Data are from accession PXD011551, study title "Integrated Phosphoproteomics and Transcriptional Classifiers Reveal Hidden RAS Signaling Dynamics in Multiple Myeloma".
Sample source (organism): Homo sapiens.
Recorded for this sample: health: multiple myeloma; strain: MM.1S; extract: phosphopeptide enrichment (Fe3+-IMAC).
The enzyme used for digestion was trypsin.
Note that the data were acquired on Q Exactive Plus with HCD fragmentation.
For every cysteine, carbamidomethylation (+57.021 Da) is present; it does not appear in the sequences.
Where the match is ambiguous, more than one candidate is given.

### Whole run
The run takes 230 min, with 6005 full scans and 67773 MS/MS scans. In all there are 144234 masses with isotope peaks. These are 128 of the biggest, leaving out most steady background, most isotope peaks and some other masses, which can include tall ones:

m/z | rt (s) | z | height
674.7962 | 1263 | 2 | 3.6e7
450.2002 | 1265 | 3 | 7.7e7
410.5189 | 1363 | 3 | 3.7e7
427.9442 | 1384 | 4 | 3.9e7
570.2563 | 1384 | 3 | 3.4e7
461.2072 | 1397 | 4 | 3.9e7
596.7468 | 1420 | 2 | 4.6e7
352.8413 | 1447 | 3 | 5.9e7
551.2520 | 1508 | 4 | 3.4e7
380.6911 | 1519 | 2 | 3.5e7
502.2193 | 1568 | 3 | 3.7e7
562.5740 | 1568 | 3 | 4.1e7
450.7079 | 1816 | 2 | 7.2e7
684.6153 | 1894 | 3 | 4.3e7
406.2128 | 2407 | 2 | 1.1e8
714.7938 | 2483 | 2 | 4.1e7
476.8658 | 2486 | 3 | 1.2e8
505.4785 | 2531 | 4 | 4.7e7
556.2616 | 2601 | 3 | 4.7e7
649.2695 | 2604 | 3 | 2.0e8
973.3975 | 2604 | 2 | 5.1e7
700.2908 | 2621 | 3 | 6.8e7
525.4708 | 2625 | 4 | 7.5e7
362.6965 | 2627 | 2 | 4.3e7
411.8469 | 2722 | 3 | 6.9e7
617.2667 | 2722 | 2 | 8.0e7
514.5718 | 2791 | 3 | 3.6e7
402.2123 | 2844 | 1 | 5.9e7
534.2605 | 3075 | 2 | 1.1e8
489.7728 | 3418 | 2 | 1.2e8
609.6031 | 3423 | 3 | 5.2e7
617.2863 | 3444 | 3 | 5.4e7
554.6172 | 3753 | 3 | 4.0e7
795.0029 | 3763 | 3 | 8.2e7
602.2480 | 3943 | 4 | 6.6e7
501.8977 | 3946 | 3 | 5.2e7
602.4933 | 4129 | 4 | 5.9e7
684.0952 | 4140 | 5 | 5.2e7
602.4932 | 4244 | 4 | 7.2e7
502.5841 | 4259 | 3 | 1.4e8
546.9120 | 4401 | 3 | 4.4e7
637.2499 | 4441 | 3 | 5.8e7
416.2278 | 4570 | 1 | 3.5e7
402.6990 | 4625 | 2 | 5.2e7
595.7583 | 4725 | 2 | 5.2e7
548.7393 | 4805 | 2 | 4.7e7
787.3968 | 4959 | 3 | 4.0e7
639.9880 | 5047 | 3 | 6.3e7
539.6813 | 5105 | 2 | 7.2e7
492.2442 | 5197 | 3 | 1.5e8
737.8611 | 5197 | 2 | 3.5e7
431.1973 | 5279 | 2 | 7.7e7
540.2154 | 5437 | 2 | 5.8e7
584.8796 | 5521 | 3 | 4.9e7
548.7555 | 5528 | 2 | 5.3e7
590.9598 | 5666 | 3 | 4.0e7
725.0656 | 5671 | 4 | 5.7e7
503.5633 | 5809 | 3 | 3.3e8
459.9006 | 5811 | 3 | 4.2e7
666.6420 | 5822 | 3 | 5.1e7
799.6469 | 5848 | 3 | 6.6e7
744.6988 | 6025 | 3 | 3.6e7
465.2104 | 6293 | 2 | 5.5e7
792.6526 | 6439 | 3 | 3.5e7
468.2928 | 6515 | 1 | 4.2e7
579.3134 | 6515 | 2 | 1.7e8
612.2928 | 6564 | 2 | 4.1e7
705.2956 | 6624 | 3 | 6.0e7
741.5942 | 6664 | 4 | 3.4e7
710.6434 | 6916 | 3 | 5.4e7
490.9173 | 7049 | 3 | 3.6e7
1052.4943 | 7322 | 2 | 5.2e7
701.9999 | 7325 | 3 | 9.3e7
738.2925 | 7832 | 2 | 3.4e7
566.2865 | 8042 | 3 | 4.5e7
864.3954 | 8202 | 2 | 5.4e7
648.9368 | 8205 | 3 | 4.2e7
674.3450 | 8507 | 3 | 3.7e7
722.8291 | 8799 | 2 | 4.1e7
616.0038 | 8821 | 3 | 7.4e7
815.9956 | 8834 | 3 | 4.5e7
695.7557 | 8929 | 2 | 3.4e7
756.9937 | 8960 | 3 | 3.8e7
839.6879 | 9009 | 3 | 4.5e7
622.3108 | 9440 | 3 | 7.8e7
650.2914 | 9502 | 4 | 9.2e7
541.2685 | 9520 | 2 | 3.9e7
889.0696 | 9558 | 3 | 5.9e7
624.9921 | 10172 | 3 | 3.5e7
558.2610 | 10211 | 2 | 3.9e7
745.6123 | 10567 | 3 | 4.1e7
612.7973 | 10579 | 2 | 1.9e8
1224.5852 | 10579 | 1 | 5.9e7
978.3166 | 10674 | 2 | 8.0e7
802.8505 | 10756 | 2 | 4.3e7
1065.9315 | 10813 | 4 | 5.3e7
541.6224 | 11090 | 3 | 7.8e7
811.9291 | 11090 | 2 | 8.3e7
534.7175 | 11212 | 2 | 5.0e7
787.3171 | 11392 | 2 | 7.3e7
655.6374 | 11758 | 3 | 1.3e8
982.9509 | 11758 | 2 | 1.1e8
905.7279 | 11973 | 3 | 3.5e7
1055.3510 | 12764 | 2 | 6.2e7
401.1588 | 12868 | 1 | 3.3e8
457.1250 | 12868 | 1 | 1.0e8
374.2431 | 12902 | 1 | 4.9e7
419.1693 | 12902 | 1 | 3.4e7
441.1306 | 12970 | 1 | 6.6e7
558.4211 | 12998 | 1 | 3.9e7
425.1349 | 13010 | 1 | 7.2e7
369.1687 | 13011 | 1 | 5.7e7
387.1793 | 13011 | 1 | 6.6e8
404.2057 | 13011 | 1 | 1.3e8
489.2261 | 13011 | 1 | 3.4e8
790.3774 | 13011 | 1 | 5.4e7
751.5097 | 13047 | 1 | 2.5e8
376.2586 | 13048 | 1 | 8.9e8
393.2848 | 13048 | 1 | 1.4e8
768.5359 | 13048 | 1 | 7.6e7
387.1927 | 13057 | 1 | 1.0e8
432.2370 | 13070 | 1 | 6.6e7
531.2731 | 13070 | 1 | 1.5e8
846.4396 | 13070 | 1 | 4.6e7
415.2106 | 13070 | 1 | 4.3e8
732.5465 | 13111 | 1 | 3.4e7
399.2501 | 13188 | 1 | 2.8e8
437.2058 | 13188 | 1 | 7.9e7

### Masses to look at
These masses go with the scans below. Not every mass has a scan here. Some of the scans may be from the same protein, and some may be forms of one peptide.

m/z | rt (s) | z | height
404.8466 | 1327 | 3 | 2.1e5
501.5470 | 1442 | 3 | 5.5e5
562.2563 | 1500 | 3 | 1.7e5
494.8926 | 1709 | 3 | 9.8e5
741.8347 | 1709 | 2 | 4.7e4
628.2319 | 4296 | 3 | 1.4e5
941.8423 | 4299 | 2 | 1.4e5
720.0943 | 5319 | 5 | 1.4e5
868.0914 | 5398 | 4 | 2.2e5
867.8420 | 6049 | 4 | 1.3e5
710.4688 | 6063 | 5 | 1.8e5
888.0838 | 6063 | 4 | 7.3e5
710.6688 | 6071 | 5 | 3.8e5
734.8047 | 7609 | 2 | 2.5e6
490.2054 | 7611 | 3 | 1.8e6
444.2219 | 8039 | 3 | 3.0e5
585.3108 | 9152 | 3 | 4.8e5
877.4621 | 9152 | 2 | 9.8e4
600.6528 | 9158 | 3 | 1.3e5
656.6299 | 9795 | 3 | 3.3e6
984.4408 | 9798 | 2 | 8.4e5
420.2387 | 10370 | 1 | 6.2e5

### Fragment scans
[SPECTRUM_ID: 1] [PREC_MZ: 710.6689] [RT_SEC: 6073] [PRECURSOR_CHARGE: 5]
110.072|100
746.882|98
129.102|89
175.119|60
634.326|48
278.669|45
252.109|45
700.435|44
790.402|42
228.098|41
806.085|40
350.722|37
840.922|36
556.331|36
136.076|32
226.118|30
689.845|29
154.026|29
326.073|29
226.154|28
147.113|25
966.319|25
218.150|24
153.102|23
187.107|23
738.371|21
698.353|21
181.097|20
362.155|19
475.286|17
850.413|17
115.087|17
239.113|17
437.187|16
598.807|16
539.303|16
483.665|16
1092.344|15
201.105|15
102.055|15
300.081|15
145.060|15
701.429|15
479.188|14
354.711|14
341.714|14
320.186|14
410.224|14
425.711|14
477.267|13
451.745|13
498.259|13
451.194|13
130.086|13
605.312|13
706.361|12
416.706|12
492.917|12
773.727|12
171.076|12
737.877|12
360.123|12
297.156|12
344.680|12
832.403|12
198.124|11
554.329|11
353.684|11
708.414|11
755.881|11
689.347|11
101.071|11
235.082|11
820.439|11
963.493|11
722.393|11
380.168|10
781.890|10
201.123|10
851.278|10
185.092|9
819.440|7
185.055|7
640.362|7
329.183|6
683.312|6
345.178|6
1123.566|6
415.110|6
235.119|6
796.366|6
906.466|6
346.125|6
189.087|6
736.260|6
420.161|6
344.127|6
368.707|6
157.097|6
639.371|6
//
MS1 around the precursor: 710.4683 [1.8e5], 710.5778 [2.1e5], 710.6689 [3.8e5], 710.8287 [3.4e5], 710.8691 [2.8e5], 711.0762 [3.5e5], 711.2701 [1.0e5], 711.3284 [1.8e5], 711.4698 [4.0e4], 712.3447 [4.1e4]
Labelled peaks: 147.113 is y1 +K, 218.150 is y2 +A, 475.286 is y4 +KE, 700.435 is y6 +PK, 350.722 is y6^2, 252.109 is b2 +HN, 380.168 is b3 +Q, 437.187 is b4 +G, 129.102 is y1-H2O, 130.086 is y1-NH3, 201.123 is y2-NH3, 329.183 is y3-H2O, 341.714 is y6-H2O^2, 235.082 is b2-NH3, 362.155 is b3-H2O, 420.161 is b4-NH3, 736.260 is b7-H3PO4, 966.319 is b9-H3PO4, 483.665 is b9-H3PO4^2, 344.127 is internal-PMD, 554.329 is internal-PKKEA, 101.071 is imm Q, 102.055 is imm E, 110.072 is imm H, 136.076 is imm Y
Peptide call: HNQGDS[Phospho]DDDVEETHPMDGNDS[Phospho]DYDPKKEAK with an M+1 precursor
Chance of being right: 0.40
Runners-up: HNQGDS[Phospho]DDDVEET[Phospho]HPMDGNDSDYDPKKEAK with an M+1 precursor, 0.30; HNQGDS[Phospho]DDDVEETHPMDGNDSDY[Phospho]DPKKEAK with an M+1 precursor, 0.15
Too few site-determining ions to place the modification firmly.

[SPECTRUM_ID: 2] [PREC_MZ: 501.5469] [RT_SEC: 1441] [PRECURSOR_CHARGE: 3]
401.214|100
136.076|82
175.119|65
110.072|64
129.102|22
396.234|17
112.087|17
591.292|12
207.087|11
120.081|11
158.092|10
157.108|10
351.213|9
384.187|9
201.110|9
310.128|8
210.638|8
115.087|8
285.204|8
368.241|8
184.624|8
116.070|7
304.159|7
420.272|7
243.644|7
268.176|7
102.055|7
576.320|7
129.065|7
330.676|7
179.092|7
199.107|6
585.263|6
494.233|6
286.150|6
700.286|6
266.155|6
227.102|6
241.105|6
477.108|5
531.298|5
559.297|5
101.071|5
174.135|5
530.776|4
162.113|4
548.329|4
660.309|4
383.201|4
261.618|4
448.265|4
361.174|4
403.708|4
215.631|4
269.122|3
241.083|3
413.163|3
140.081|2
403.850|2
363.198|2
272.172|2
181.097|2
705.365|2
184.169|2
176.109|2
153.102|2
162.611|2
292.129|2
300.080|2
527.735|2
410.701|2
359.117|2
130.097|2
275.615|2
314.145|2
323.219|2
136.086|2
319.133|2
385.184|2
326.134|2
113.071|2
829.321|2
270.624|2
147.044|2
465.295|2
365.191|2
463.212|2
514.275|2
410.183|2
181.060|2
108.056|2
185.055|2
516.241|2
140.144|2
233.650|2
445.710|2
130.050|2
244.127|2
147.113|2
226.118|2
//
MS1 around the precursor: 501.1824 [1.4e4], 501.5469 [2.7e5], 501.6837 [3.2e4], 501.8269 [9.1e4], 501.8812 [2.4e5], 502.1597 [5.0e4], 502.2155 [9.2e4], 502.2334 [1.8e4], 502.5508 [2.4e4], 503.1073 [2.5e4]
Labelled peaks: 175.119 is y1 +R, 304.159 is y2 +E, 401.214 is y3 +P, 201.110 is y3^2, 516.241 is y4 +D, 285.204 is b2 +RK, 448.265 is b3 +Y, 576.320 is b4 +Q, 705.365 is b5 +E, 410.701 is b6^2 +D, 157.108 is y1-H2O, 158.092 is y1-NH3, 286.150 is y2-H2O, 383.201 is y3-H2O, 384.187 is y3-NH3, 585.263 is y5-H3PO4, 700.286 is y6-H3PO4, 829.321 is y7-H3PO4, 268.176 is b2-NH3, 215.631 is b3-H2O^2, 559.297 is b4-NH3, 420.272 is a3, 548.329 is a4, 199.107 is internal-PE-CO, 227.102 is internal-PE, 292.129 is internal-YQ, 101.071 is imm Q, 102.055 is imm E, 112.087 is imm R-NH3, 136.076 is imm Y
Peptide call: RKYQEDS[Phospho]DPER
Chance of being right: 0.99
Runners-up: none

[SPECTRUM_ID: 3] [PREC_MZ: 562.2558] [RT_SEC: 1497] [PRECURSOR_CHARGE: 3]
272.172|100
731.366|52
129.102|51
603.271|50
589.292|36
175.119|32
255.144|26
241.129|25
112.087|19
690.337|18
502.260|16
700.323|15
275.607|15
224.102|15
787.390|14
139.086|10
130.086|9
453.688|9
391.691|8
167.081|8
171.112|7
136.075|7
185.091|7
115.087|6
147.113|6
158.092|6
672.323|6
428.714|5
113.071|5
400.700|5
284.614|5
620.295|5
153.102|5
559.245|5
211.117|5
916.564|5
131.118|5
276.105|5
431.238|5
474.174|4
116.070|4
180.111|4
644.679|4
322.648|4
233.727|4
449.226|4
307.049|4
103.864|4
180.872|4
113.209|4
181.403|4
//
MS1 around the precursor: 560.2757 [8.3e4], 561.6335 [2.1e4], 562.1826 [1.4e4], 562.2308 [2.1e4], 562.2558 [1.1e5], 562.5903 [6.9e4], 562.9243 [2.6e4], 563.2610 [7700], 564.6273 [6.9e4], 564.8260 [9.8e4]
Labelled peaks: 175.119 is y1 +R, 272.172 is y2 +P, 502.260 is y4 +TE, 589.292 is y5 +S, 690.337 is y6 +T, 787.390 is y7 +P, 603.271 is b5, 731.366 is b6 +K, 158.092 is y1-NH3, 255.144 is y2-NH3, 672.323 is y6-H2O, 428.714 is y8-H3PO4^2, 241.129 is b2-NH3, 400.700 is b7-H3PO4^2, 449.226 is b8-H3PO4^2, 112.087 is imm R-NH3
Peptide call: TRETDKS[Phospho]PTSTEPR
Chance of being right: 0.99
Runners-up: none

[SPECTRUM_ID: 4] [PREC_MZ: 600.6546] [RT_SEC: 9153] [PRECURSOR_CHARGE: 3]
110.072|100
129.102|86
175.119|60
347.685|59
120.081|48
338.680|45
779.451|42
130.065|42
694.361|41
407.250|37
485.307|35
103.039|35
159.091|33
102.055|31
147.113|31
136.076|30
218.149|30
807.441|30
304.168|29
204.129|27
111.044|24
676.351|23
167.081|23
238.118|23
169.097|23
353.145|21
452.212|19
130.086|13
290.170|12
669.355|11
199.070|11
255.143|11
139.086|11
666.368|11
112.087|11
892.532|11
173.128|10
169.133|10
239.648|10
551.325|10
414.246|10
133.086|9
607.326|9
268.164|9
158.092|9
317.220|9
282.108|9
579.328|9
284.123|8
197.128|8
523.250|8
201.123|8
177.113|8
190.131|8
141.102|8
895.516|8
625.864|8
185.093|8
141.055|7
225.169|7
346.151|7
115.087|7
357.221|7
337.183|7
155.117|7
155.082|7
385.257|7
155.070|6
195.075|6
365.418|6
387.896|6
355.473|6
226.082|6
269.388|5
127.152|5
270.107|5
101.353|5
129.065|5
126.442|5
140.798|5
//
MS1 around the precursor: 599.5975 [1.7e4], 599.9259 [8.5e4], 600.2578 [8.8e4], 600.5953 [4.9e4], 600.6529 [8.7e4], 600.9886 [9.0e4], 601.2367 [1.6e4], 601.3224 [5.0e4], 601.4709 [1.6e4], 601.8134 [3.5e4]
Labelled peaks: 147.113 is y1 +K, 218.149 is y2 +A, 317.220 is y3 +V, 485.307 is y5 +PA, 407.250 is b3 +RIH, 204.129 is b3^2, 239.648 is b4^2 +A, 607.326 is b5 +E, 304.168 is b5^2, 694.361 is b6 +S, 347.685 is b6^2, 807.441 is b7 +L, 129.102 is y1-H2O, 130.086 is y1-NH3, 201.123 is y2-NH3, 669.355 is y7-H3PO4, 895.516 is y9-H3PO4, 676.351 is b6-H2O, 338.680 is b6-H2O^2, 666.368 is a6, 779.451 is a7, 268.164 is internal-PAV, 102.055 is imm E, 110.072 is imm H, 112.087 is imm R-NH3
Peptide call: RIHAESLLLDS[Phospho]PAVAK
Chance of being right: 0.99
Runners-up: none

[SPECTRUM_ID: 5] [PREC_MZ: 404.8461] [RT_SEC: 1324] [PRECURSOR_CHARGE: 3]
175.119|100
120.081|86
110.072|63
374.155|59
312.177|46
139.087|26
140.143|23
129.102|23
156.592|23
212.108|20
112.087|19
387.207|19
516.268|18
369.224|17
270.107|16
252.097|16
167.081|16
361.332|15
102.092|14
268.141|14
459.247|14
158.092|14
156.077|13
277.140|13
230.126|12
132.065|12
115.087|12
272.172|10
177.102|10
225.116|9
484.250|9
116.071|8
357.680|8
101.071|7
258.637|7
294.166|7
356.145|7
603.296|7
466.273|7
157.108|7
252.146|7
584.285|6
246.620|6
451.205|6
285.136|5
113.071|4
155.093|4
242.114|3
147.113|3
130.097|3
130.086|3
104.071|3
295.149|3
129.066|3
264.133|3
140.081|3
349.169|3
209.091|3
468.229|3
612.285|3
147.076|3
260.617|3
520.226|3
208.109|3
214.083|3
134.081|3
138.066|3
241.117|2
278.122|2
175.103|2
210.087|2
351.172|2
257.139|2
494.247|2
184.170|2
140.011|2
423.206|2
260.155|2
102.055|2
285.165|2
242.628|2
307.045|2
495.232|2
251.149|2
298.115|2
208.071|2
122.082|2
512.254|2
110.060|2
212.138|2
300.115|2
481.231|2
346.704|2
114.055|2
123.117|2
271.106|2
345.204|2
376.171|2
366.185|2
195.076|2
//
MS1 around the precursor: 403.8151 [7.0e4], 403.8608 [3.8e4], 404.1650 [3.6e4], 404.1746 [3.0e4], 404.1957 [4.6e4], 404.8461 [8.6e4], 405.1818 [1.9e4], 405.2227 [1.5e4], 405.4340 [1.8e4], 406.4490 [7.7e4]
Labelled peaks: 175.119 is y1 +R, 312.177 is y2 +H, 156.592 is y2^2, 459.247 is y3 +F, 230.126 is y3^2, 516.268 is y4 +G, 258.637 is y4^2, 603.296 is y5 +S, 285.165 is b2 +QR, 157.108 is y1-H2O, 158.092 is y1-NH3, 294.166 is y2-H2O, 295.149 is y2-NH3, 268.141 is b2-NH3, 134.081 is b2-H2O^2, 512.254 is b5-H3PO4, 101.071 is a1, 257.139 is internal-FH-CO, 285.136 is internal-FH, 110.072 is imm H, 112.087 is imm R-NH3, 120.081 is imm F
Peptide call: QRTS[Phospho]GSGFHR
Chance of being right: 0.55
Runners-up: QRT[Phospho]SGSGFHR, 0.40
Too few site-determining ions to place the modification firmly.

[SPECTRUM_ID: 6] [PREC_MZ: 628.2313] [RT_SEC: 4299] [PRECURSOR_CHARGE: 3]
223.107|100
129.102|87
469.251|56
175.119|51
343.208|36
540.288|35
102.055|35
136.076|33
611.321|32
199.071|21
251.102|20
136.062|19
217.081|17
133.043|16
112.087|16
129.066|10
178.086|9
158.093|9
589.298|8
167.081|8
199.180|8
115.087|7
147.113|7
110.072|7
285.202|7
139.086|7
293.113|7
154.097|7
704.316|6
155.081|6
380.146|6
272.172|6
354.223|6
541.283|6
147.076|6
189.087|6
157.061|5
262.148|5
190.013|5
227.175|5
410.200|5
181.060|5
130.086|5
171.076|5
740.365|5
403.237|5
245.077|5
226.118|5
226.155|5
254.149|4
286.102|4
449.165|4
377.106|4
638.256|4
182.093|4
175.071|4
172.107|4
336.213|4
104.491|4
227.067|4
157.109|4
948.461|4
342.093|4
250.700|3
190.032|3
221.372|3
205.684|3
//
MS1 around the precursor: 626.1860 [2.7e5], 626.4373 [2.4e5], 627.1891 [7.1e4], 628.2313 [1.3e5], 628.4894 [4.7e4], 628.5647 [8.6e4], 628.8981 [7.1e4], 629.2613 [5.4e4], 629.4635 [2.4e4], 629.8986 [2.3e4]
Labelled peaks: 175.119 is y1 +R, 343.208 is y3 +PA, 172.107 is y3^2, 638.256 is y6 +AGS[Phospho], 251.102 is b2 +SY, 380.146 is b3 +E, 157.109 is y1-H2O, 158.093 is y1-NH3, 469.251 is y5-H3PO4, 540.288 is y6-H3PO4, 611.321 is y7-H3PO4, 740.365 is y8-H3PO4, 449.165 is b4-H2O, 223.107 is a2, 129.066 is internal-AG, 147.076 is internal-SS-CO, 157.061 is internal-SS-H2O, 175.071 is internal-SS, 189.087 is internal-ES-CO, 199.071 is internal-ES-H2O, 217.081 is internal-ES, 227.067 is internal-ED-H2O, 245.077 is internal-ED, 293.113 is internal-YE, 102.055 is imm E, 112.087 is imm R-NH3, 133.043 is imm C(cam), 136.076 is imm Y
Peptide call: SYESSEDCSEAAGS[Phospho]PAR
Chance of being right: 0.99
Runners-up: none

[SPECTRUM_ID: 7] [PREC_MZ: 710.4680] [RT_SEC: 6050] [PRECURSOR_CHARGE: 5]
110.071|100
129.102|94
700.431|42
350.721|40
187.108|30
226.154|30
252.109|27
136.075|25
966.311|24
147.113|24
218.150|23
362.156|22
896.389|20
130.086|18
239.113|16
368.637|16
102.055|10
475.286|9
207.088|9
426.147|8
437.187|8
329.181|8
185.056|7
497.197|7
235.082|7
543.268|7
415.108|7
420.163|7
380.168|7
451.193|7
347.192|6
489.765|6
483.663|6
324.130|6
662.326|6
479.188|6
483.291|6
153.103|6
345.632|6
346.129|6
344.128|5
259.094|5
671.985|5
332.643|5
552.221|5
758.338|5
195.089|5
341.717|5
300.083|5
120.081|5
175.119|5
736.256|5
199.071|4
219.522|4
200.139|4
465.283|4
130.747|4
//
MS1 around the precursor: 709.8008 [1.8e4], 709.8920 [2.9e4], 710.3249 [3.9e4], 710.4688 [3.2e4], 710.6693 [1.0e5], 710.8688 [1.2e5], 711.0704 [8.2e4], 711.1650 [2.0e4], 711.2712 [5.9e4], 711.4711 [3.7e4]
Labelled peaks: 147.113 is y1 +K, 218.150 is y2 +A, 347.192 is y3 +E, 475.286 is y4 +K, 700.431 is y6 +PK, 350.721 is y6^2, 489.765 is y8^2 +YD, 252.109 is b2 +HN, 380.168 is b3 +Q, 437.187 is b4 +G, 129.102 is y1-H2O, 130.086 is y1-NH3, 200.139 is y2-H2O, 329.181 is y3-H2O, 341.717 is y6-H2O^2, 896.389 is y16-H3PO4^2, 235.082 is b2-NH3, 362.156 is b3-H2O, 420.163 is b4-NH3, 736.256 is b7-H3PO4, 368.637 is b7-H3PO4^2, 426.147 is b8-H3PO4^2, 966.311 is b9-H3PO4, 483.663 is b9-H3PO4^2, 226.154 is internal-PK, 239.113 is internal-TH, 259.094 is internal-EE, 344.128 is internal-PMD, 483.291 is internal-PKKE, 497.197 is internal-EETH, 102.055 is imm E, 110.071 is imm H, 136.075 is imm Y
Peptide call: HNQGDS[Phospho]DDDVEETHPMDGNDS[Phospho]DYDPKKEAK
Chance of being right: 0.80
Runners-up: HNQGDS[Phospho]DDDVEET[Phospho]HPMDGNDSDYDPKKEAK, 0.10
Too few site-determining ions to place the modification firmly.

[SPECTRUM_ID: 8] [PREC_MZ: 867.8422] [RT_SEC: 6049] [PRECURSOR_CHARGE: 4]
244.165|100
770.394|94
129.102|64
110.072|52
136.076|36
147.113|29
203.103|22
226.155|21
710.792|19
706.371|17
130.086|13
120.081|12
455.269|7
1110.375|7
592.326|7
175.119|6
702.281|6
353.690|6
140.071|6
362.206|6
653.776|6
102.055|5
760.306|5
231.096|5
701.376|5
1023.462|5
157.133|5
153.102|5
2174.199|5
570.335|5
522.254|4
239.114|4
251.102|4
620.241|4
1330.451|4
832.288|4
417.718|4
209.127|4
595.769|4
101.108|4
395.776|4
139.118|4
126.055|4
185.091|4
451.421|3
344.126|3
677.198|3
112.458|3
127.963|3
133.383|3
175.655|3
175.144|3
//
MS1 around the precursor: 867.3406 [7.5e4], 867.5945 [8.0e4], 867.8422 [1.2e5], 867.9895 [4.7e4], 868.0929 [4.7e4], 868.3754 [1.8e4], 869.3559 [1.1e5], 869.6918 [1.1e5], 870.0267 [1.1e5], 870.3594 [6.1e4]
Labelled peaks: 147.113 is y1 +K, 244.165 is y2 +P, 522.254 is y4 +YD, 455.269 is b4, 592.326 is b5 +H, 706.371 is b6 +N, 353.690 is b6^2, 417.718 is b7^2 +Q, 129.102 is y1-H2O, 130.086 is y1-NH3, 226.155 is y2-H2O, 595.769 is b11-H3PO4^2, 710.792 is b13-H3PO4^2, 157.133 is a2, 203.103 is internal-ET-CO, 231.096 is internal-ET, 239.114 is internal-TH, 344.126 is internal-PMD, 101.108 is imm K, 102.055 is imm E, 110.072 is imm H, 136.076 is imm Y
Peptide call: LANRHNQGDS[Phospho]DDDVEETHPMDGNDSDYDPK with an M+2 precursor
Chance of being right: 0.85
Runners-up: none

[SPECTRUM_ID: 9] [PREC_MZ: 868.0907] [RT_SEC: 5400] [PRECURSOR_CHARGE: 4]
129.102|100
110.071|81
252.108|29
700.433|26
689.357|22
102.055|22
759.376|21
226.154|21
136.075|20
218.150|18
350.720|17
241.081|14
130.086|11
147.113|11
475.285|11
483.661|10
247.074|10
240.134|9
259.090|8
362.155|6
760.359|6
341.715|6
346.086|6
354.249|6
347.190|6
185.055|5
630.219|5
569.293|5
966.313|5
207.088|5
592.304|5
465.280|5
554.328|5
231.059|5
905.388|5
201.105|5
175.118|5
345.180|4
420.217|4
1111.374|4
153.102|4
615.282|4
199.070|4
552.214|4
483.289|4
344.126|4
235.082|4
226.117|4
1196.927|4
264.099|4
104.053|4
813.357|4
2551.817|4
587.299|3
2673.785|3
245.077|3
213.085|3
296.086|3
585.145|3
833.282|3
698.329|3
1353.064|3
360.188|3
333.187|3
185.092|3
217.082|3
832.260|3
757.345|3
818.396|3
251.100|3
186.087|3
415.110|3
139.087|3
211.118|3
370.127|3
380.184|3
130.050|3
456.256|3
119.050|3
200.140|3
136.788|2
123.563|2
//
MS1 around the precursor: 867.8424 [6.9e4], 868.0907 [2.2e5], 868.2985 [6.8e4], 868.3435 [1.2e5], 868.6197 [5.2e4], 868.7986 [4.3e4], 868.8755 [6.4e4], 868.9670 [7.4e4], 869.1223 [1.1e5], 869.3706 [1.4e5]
Labelled peaks: 147.113 is y1 +K, 218.150 is y2 +A, 347.190 is y3 +E, 475.285 is y4 +K, 700.433 is y6 +PK, 350.720 is y6^2, 905.388 is y16^2, 252.108 is b2 +HN, 552.214 is b5 +QGD, 129.102 is y1-H2O, 130.086 is y1-NH3, 200.140 is y2-H2O, 341.715 is y6-H2O^2, 235.082 is b2-NH3, 362.155 is b3-H2O, 966.313 is b9-H3PO4, 483.661 is b9-H3PO4^2, 1196.927 is b22-H3PO4^2, 344.126 is internal-PMD, 346.086 is internal-DDD, 354.249 is internal-PKK, 483.289 is internal-PKKE, 554.328 is internal-PKKEA, 630.219 is internal-PMDGND, 102.055 is imm E, 104.053 is imm M, 110.071 is imm H, 136.075 is imm Y
Peptide call: HNQGDS[Phospho]DDDVEETHPMDGNDSDYDPKKEAK with an M+1 precursor
Chance of being right: 0.85
Runners-up: none

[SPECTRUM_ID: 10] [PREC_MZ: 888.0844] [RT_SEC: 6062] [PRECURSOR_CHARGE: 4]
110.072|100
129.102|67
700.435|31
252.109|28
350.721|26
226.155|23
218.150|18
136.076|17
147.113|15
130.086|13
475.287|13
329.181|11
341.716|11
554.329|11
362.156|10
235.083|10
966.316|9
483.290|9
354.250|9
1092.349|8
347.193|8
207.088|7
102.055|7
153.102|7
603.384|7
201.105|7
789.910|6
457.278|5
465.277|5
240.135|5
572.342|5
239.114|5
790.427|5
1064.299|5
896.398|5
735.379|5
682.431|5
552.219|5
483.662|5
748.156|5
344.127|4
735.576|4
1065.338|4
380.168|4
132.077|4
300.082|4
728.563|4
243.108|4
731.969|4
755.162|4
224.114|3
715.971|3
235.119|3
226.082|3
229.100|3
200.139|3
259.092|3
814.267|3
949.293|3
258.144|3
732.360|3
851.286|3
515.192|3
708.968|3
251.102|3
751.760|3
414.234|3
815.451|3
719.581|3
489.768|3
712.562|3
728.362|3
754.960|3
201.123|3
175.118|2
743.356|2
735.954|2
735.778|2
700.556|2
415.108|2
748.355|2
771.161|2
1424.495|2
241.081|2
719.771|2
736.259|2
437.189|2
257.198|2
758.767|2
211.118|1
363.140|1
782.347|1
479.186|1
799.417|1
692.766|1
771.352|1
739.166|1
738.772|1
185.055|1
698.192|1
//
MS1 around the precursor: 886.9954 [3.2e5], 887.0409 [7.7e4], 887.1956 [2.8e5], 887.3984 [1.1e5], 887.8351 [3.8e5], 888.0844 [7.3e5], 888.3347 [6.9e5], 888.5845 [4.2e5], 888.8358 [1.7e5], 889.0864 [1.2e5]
Labelled peaks: 147.113 is y1 +K, 218.150 is y2 +A, 347.193 is y3 +E, 475.287 is y4 +K, 603.384 is y5 +K, 700.435 is y6 +P, 350.721 is y6^2, 489.768 is y8^2 +YD, 252.109 is b2 +HN, 380.168 is b3 +Q, 437.189 is b4 +G, 552.219 is b5 +D, 1064.299 is b9, 129.102 is y1-H2O, 130.086 is y1-NH3, 200.139 is y2-H2O, 201.123 is y2-NH3, 329.181 is y3-H2O, 457.278 is y4-H2O, 341.716 is y6-H2O^2, 782.347 is y14-H3PO4^2, 896.398 is y16-H3PO4^2, 235.083 is b2-NH3, 362.156 is b3-H2O, 363.140 is b3-NH3, 736.259 is b7-H3PO4, 851.286 is b8-H3PO4, 966.316 is b9-H3PO4, 483.662 is b9-H3PO4^2, 224.114 is a2, 201.105 is internal-PM-CO, 211.118 is internal-TH-CO, 226.155 is internal-PK, 229.100 is internal-PM, 235.119 is internal-HP, 239.114 is internal-TH, 240.135 is internal-KE-H2O, 241.081 is internal-EE-H2O, 243.108 is internal-NQ, 257.198 is internal-KK, 258.144 is internal-KE, 259.092 is internal-EE, 344.127 is internal-PMD, 354.250 is internal-PKK, 483.290 is internal-PKKE, 515.192 is internal-PMDGN, 554.329 is internal-PKKEA, 102.055 is imm E, 110.072 is imm H, 136.076 is imm Y
Peptide call: HNQGDS[Phospho]DDDVEETHPMDGNDS[Phospho]DYDPKKEAK with an M+1 precursor
Chance of being right: 0.98
Runners-up: none

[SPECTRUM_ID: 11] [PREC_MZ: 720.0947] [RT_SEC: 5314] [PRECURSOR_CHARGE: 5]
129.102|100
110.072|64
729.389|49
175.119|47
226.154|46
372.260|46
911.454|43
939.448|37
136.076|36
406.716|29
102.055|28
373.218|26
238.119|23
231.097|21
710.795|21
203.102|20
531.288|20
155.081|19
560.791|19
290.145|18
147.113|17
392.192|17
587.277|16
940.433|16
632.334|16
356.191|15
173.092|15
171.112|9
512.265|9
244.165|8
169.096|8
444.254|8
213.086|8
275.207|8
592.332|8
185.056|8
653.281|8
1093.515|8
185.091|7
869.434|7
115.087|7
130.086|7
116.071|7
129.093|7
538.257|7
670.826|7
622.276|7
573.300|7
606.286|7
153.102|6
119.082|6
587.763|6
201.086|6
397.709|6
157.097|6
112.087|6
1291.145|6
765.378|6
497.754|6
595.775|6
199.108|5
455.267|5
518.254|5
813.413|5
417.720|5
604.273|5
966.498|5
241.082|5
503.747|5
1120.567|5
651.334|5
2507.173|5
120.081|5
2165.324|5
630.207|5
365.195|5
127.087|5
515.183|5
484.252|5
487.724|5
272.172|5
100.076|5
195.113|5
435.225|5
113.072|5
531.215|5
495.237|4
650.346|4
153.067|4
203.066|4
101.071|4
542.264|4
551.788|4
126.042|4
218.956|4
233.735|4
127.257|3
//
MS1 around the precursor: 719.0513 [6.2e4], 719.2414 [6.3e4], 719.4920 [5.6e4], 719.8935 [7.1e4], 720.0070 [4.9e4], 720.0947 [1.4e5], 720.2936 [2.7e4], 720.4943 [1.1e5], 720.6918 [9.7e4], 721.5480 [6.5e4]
Labelled peaks: 147.113 is y1 +K, 275.207 is y2 +K, 372.260 is y3 +P, 650.346 is y5 +YD, 765.378 is y6 +D, 455.267 is b4, 592.332 is b5 +H, 417.720 is b7^2 +NQ, 503.747 is b9^2 +GD, 129.102 is y1-H2O, 130.086 is y1-NH3, 632.334 is y5-H2O, 495.237 is b9-NH3^2, 538.257 is b10-H3PO4^2, 595.775 is b11-H3PO4^2, 653.281 is b12-H3PO4^2, 710.795 is b13-H3PO4^2, 101.071 is imm Q, 102.055 is imm E, 110.072 is imm H, 112.087 is imm R-NH3, 136.076 is imm Y
Peptide call: LANRHNQGDS[Phospho]DDDVEETHPMDGNDSDYDPKK with an M+2 precursor
Chance of being right: 0.90
Runners-up: none

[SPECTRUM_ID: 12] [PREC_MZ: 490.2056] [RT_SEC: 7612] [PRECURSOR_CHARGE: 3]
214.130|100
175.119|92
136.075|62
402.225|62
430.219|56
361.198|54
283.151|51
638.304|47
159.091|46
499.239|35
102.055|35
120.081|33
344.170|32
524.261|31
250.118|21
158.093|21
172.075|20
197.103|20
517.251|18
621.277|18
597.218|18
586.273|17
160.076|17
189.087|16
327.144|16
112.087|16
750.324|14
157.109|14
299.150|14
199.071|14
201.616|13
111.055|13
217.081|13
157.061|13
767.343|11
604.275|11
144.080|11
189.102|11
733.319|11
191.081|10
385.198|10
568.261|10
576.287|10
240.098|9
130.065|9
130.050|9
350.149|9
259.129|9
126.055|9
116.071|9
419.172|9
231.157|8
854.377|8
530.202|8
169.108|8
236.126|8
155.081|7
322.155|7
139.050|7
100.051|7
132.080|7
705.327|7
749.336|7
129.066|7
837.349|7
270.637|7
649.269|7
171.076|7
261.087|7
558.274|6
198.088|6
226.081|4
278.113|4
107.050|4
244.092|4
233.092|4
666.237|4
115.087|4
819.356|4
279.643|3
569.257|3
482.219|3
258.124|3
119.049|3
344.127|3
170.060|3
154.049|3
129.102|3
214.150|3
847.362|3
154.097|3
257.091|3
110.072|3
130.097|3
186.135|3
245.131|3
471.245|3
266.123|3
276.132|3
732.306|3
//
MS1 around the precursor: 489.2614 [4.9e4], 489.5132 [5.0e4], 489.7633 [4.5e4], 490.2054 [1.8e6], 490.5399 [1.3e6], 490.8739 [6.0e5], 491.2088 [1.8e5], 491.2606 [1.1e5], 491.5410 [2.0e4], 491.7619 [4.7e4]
Labelled peaks: 175.119 is y1 +R, 361.198 is y2 +W, 524.261 is y3 +Y, 638.304 is y4 +N, 767.343 is y5 +E, 854.377 is y6 +S, 214.130 is b2 +RG, 157.109 is y1-H2O, 158.093 is y1-NH3, 344.170 is y2-NH3, 621.277 is y4-NH3, 749.336 is y5-H2O, 750.324 is y5-NH3, 837.349 is y6-NH3, 197.103 is b2-NH3, 283.151 is b3-H3PO4, 430.219 is b4-H3PO4, 517.251 is b5-H3PO4, 597.218 is b5-H2O, 259.129 is b5-H3PO4^2, 733.319 is b7-H3PO4, 847.362 is b8-H3PO4, 186.135 is a2, 189.087 is internal-SE-CO, 199.071 is internal-SE-H2O, 217.081 is internal-SE, 226.081 is internal-EN-H2O, 244.092 is internal-EN, 250.118 is internal-NY-CO, 278.113 is internal-NY, 322.155 is internal-YW-CO, 350.149 is internal-YW, 102.055 is imm E, 112.087 is imm R-NH3, 120.081 is imm F, 136.075 is imm Y, 159.091 is imm W
Peptide call: RGS[Phospho]FSSENYWR
Chance of being right: 0.99
Runners-up: none

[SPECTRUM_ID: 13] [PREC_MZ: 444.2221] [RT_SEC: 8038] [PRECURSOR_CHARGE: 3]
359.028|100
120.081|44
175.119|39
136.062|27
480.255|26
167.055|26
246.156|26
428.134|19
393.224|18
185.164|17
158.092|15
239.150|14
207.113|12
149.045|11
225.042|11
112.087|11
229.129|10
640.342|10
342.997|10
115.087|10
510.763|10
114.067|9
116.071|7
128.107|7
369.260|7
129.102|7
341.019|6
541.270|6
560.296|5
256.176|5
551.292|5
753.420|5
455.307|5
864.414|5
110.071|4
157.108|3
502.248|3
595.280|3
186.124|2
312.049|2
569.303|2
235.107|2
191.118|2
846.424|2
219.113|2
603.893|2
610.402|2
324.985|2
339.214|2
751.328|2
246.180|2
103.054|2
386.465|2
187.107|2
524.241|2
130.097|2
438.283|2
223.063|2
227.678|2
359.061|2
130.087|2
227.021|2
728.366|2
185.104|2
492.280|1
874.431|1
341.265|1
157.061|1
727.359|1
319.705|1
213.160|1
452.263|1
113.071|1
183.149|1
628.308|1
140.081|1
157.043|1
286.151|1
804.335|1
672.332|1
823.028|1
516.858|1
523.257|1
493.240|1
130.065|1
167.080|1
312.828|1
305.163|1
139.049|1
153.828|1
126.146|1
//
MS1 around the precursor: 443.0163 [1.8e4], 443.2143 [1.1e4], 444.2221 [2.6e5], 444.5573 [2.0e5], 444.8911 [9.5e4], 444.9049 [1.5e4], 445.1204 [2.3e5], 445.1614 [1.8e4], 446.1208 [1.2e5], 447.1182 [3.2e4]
Labelled peaks: 175.119 is y1 +R, 246.156 is y2 +A, 393.224 is y3 +F, 480.255 is y4 +S, 595.280 is y5 +D, 213.160 is b2 +LV, 369.260 is b3 +R, 157.108 is y1-H2O, 158.092 is y1-NH3, 229.129 is y2-NH3, 864.414 is y8-H3PO4, 510.763 is y9-H3PO4^2, 560.296 is y10-H3PO4^2, 319.705 is b6-H3PO4^2, 753.420 is b7-H3PO4, 185.164 is a2, 341.265 is a3, 112.087 is imm R-NH3, 120.081 is imm F
Peptide call: LVRLSS[Phospho]DSFAR
Chance of being right: 0.55
Runners-up: LVRLS[Phospho]SDSFAR, 0.45
Too few site-determining ions to place the modification firmly.

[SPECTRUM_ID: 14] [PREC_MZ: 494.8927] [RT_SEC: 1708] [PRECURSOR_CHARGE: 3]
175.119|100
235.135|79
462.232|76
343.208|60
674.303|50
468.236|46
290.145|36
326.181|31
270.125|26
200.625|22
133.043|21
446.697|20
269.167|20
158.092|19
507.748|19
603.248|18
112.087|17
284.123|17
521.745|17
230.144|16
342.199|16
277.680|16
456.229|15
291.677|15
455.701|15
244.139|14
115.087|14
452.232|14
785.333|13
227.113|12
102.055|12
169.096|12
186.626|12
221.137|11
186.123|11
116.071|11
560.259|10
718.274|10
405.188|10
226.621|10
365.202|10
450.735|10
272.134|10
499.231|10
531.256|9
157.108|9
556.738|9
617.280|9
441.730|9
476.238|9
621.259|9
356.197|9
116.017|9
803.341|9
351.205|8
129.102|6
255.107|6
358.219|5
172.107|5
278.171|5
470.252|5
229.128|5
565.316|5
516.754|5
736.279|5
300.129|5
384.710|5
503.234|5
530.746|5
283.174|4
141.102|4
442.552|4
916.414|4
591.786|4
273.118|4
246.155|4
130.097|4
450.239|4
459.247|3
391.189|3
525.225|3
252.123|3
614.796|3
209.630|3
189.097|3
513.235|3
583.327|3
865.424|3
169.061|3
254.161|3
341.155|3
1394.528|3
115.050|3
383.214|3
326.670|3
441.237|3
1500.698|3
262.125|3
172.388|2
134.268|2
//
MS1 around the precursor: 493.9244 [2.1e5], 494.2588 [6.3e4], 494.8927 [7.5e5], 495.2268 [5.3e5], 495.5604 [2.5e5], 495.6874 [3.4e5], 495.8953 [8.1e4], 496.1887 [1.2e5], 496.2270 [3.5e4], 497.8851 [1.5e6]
Labelled peaks: 175.119 is y1 +R, 246.155 is y2 +A, 343.208 is y3 +P, 172.107 is y3^2, 503.234 is y4 +C, 252.123 is y4^2, 560.259 is y5 +G, 617.280 is y6 +G, 674.303 is y7 +G, 803.341 is y8 +E, 244.139 is b2 +SR, 200.625 is b3^2 +R, 284.123 is b4^2 +S[Phospho], 405.188 is b6^2 +LE, 157.108 is y1-H2O, 158.092 is y1-NH3, 229.128 is y2-NH3, 326.181 is y3-NH3, 785.333 is y8-H2O, 227.113 is b2-NH3, 383.214 is b3-NH3, 235.135 is b4-H3PO4^2, 291.677 is b5-H3PO4^2, 356.197 is b6-H3PO4^2, 384.710 is b7-H3PO4^2, 441.730 is b9-H3PO4^2, 521.745 is b10-H3PO4^2, 462.232 is p-H3PO4^3, 115.050 is internal-GG, 141.102 is internal-PA-CO, 169.096 is internal-PA, 102.055 is imm E, 112.087 is imm R-NH3, 133.043 is imm C(cam)
Peptide call: SRRS[Phospho]LEGGGCPAR
Chance of being right: 0.99
Runners-up: none

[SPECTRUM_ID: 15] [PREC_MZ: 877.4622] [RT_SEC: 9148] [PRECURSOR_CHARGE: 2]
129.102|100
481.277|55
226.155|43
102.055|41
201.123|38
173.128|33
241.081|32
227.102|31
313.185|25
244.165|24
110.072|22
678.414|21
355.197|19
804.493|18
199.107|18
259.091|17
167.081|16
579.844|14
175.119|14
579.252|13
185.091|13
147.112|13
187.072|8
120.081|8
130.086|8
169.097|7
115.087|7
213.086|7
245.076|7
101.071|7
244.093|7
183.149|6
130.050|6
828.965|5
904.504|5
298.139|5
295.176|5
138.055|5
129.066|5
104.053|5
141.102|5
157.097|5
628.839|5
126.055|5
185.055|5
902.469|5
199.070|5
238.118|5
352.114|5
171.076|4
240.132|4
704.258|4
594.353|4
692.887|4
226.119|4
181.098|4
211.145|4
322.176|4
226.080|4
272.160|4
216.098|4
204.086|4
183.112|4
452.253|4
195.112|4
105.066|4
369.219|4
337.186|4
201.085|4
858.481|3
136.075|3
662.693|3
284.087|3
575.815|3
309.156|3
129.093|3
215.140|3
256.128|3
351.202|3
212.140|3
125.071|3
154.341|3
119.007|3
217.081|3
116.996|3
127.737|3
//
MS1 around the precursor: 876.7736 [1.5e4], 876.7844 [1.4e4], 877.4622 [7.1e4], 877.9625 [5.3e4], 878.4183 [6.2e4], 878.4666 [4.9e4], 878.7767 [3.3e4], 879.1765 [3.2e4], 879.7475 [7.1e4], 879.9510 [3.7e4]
Labelled peaks: 147.112 is y1 +K, 244.165 is y2 +P, 579.252 is y5 +PAS[Phospho], 902.469 is y8 +PLI, 628.839 is y11^2 +PKE, 201.123 is b2 +SL, 272.160 is b3 +A, 129.102 is y1-H2O, 130.086 is y1-NH3, 226.155 is y2-H2O, 313.185 is y3-H3PO4, 481.277 is y5-H3PO4, 594.353 is y6-H3PO4, 804.493 is y8-H3PO4, 579.844 is y11-H3PO4^2, 692.887 is y13-H3PO4^2, 183.112 is b2-H2O, 351.202 is b4-H2O, 173.128 is a2, 298.139 is internal-APE, 337.186 is internal-EPK-H2O, 355.197 is internal-EPK, 452.253 is internal-PEPK, 678.414 is internal-PKEPLI, 102.055 is imm E
Peptide call: SLAPEPKEPLIPAS[Phospho]PK
Chance of being right: 0.99
Runners-up: none

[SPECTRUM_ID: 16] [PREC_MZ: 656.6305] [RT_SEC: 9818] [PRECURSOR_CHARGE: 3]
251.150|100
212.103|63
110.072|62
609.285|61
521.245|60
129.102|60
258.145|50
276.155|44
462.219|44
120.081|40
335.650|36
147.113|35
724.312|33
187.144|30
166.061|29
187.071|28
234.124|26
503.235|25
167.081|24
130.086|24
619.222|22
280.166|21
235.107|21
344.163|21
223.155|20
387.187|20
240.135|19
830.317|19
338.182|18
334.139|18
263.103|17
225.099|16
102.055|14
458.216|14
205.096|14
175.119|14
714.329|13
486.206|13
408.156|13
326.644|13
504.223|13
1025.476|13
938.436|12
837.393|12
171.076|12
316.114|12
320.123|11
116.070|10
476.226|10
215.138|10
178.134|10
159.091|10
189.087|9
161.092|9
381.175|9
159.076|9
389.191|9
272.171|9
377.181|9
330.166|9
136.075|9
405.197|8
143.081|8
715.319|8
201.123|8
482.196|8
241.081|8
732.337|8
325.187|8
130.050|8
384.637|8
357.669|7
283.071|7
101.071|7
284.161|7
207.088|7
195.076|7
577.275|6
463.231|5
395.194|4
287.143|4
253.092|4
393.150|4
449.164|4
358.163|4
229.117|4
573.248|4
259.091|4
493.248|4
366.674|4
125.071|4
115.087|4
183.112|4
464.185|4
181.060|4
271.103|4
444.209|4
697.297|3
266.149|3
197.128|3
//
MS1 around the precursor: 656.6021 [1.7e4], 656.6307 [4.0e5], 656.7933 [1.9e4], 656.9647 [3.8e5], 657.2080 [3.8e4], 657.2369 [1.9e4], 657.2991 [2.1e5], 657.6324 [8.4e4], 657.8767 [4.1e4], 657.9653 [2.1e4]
Labelled peaks: 147.113 is y1 +K, 276.155 is y2 +E, 405.197 is y3 +E, 462.219 is y4 +G, 609.285 is y5 +F, 724.312 is y6 +D, 837.393 is y7 +L, 938.436 is y8 +T, 1025.476 is y9 +S, 573.248 is y15^3, 251.150 is b2 +LH, 338.182 is b3 +S, 253.092 is b4^2 +S[Phospho], 619.222 is b5 +N, 830.317 is b7 +PN, 129.102 is y1-H2O, 130.086 is y1-NH3, 258.145 is y2-H2O, 387.187 is y3-H2O, 444.209 is y4-H2O, 521.245 is b5-H3PO4, 732.337 is b7-H3PO4, 366.674 is b7-H3PO4^2, 223.155 is a2, 159.076 is internal-GE-CO, 161.092 is internal-ST-CO, 171.076 is internal-ST-H2O, 183.112 is internal-LS-H2O, 187.071 is internal-GE, 187.144 is internal-TL-CO, 189.087 is internal-ST, 197.128 is internal-TL-H2O, 201.123 is internal-LS, 205.096 is internal-FG, 207.088 is internal-HS-H2O, 212.103 is internal-NP, 215.138 is internal-TL, 225.099 is internal-HS, 229.117 is internal-LD, 235.107 is internal-DF-CO, 241.081 is internal-EE-H2O, 259.091 is internal-EE, 263.103 is internal-DF, 316.114 is internal-GEE, 320.123 is internal-DFG, 325.187 is internal-PNL, 330.166 is internal-TLD, 334.139 is internal-FGE, 449.164 is internal-DFGE, 102.055 is imm E, 110.072 is imm H, 120.081 is imm F
Peptide call: LHSS[Phospho]NPNLSTLDFGEEK
Chance of being right: 0.95
Runners-up: LHS[Phospho]SNPNLSTLDFGEEK, 0.05
Too few site-determining ions to place the modification firmly.

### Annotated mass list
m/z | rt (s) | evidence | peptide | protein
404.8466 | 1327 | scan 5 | QRTS[Phospho]GSGFHR (site uncertain) | WTAP
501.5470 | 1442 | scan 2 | RKYQEDS[Phospho]DPER | ALKBH5
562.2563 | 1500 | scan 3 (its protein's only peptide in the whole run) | TRETDKS[Phospho]PTSTEPR | CCSAP (rests on one peptide)
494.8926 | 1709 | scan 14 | SRRS[Phospho]LEGGGCPAR | FHOD1
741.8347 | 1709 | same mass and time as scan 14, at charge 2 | SRRS[Phospho]LEGGGCPAR | FHOD1
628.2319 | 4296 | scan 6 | SYESSEDCSEAAGS[Phospho]PAR | ALKBH5
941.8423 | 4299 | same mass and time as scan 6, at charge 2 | SYESSEDCSEAAGS[Phospho]PAR | ALKBH5
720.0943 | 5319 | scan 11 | LANRHNQGDS[Phospho]DDDVEETHPMDGNDSDYDPKK with an M+2 precursor | RCOR3
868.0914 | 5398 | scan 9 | HNQGDS[Phospho]DDDVEETHPMDGNDSDYDPKKEAK with an M+1 precursor | RCOR3
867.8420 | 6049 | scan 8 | LANRHNQGDS[Phospho]DDDVEETHPMDGNDSDYDPK with an M+2 precursor | RCOR3
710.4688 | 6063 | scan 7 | HNQGDS[Phospho]DDDVEETHPMDGNDS[Phospho]DYDPKKEAK (site uncertain) | RCOR3
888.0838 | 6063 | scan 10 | HNQGDS[Phospho]DDDVEETHPMDGNDS[Phospho]DYDPKKEAK with an M+1 precursor | RCOR3
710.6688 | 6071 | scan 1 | HNQGDS[Phospho]DDDVEETHPMDGNDS[Phospho]DYDPKKEAK with an M+1 precursor (site uncertain) | RCOR3
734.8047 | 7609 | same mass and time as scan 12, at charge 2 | RGS[Phospho]FSSENYWR | ALKBH5
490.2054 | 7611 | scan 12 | RGS[Phospho]FSSENYWR | ALKBH5
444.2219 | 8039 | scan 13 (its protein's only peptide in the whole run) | LVRLSS[Phospho]DSFAR (site uncertain) | BCL2L12 (rests on one peptide)
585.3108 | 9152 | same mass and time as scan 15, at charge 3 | SLAPEPKEPLIPAS[Phospho]PK | FHOD1
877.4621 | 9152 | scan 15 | SLAPEPKEPLIPAS[Phospho]PK | FHOD1
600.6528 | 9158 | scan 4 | RIHAESLLLDS[Phospho]PAVAK | OSBPL3
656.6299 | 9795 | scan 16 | LHSS[Phospho]NPNLSTLDFGEEK (site uncertain) | OSBPL3
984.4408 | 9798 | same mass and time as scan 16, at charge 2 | LHSS[Phospho]NPNLSTLDFGEEK (site uncertain) | OSBPL3
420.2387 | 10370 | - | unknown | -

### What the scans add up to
- Scans 1, 7, 8, 9, 10 and 11: 3 peptides of REST corepressor 3 (RCOR3, Q9P2K3). These scans cover residues 147-180 of its 495 residues.
- Scans 2, 6 and 12: 3 peptides of RNA demethylase ALKBH5 (ALKBH5, Q6P6C2). These scans cover residues 58-68, 359-369 and 371-387 of its 394 residues.
- Scans 4 and 16: 2 peptides of Oxysterol-binding protein-related protein 3 (OSBPL3, Q9H4L5). These scans cover residues 301-317 and 400-415 of its 887 residues.
- Scans 14 and 15: 2 peptides of FH1/FH2 domain-containing protein 1 (FHOD1, Q9Y613). These scans cover residues 364-376 and 510-525 of its 1164 residues.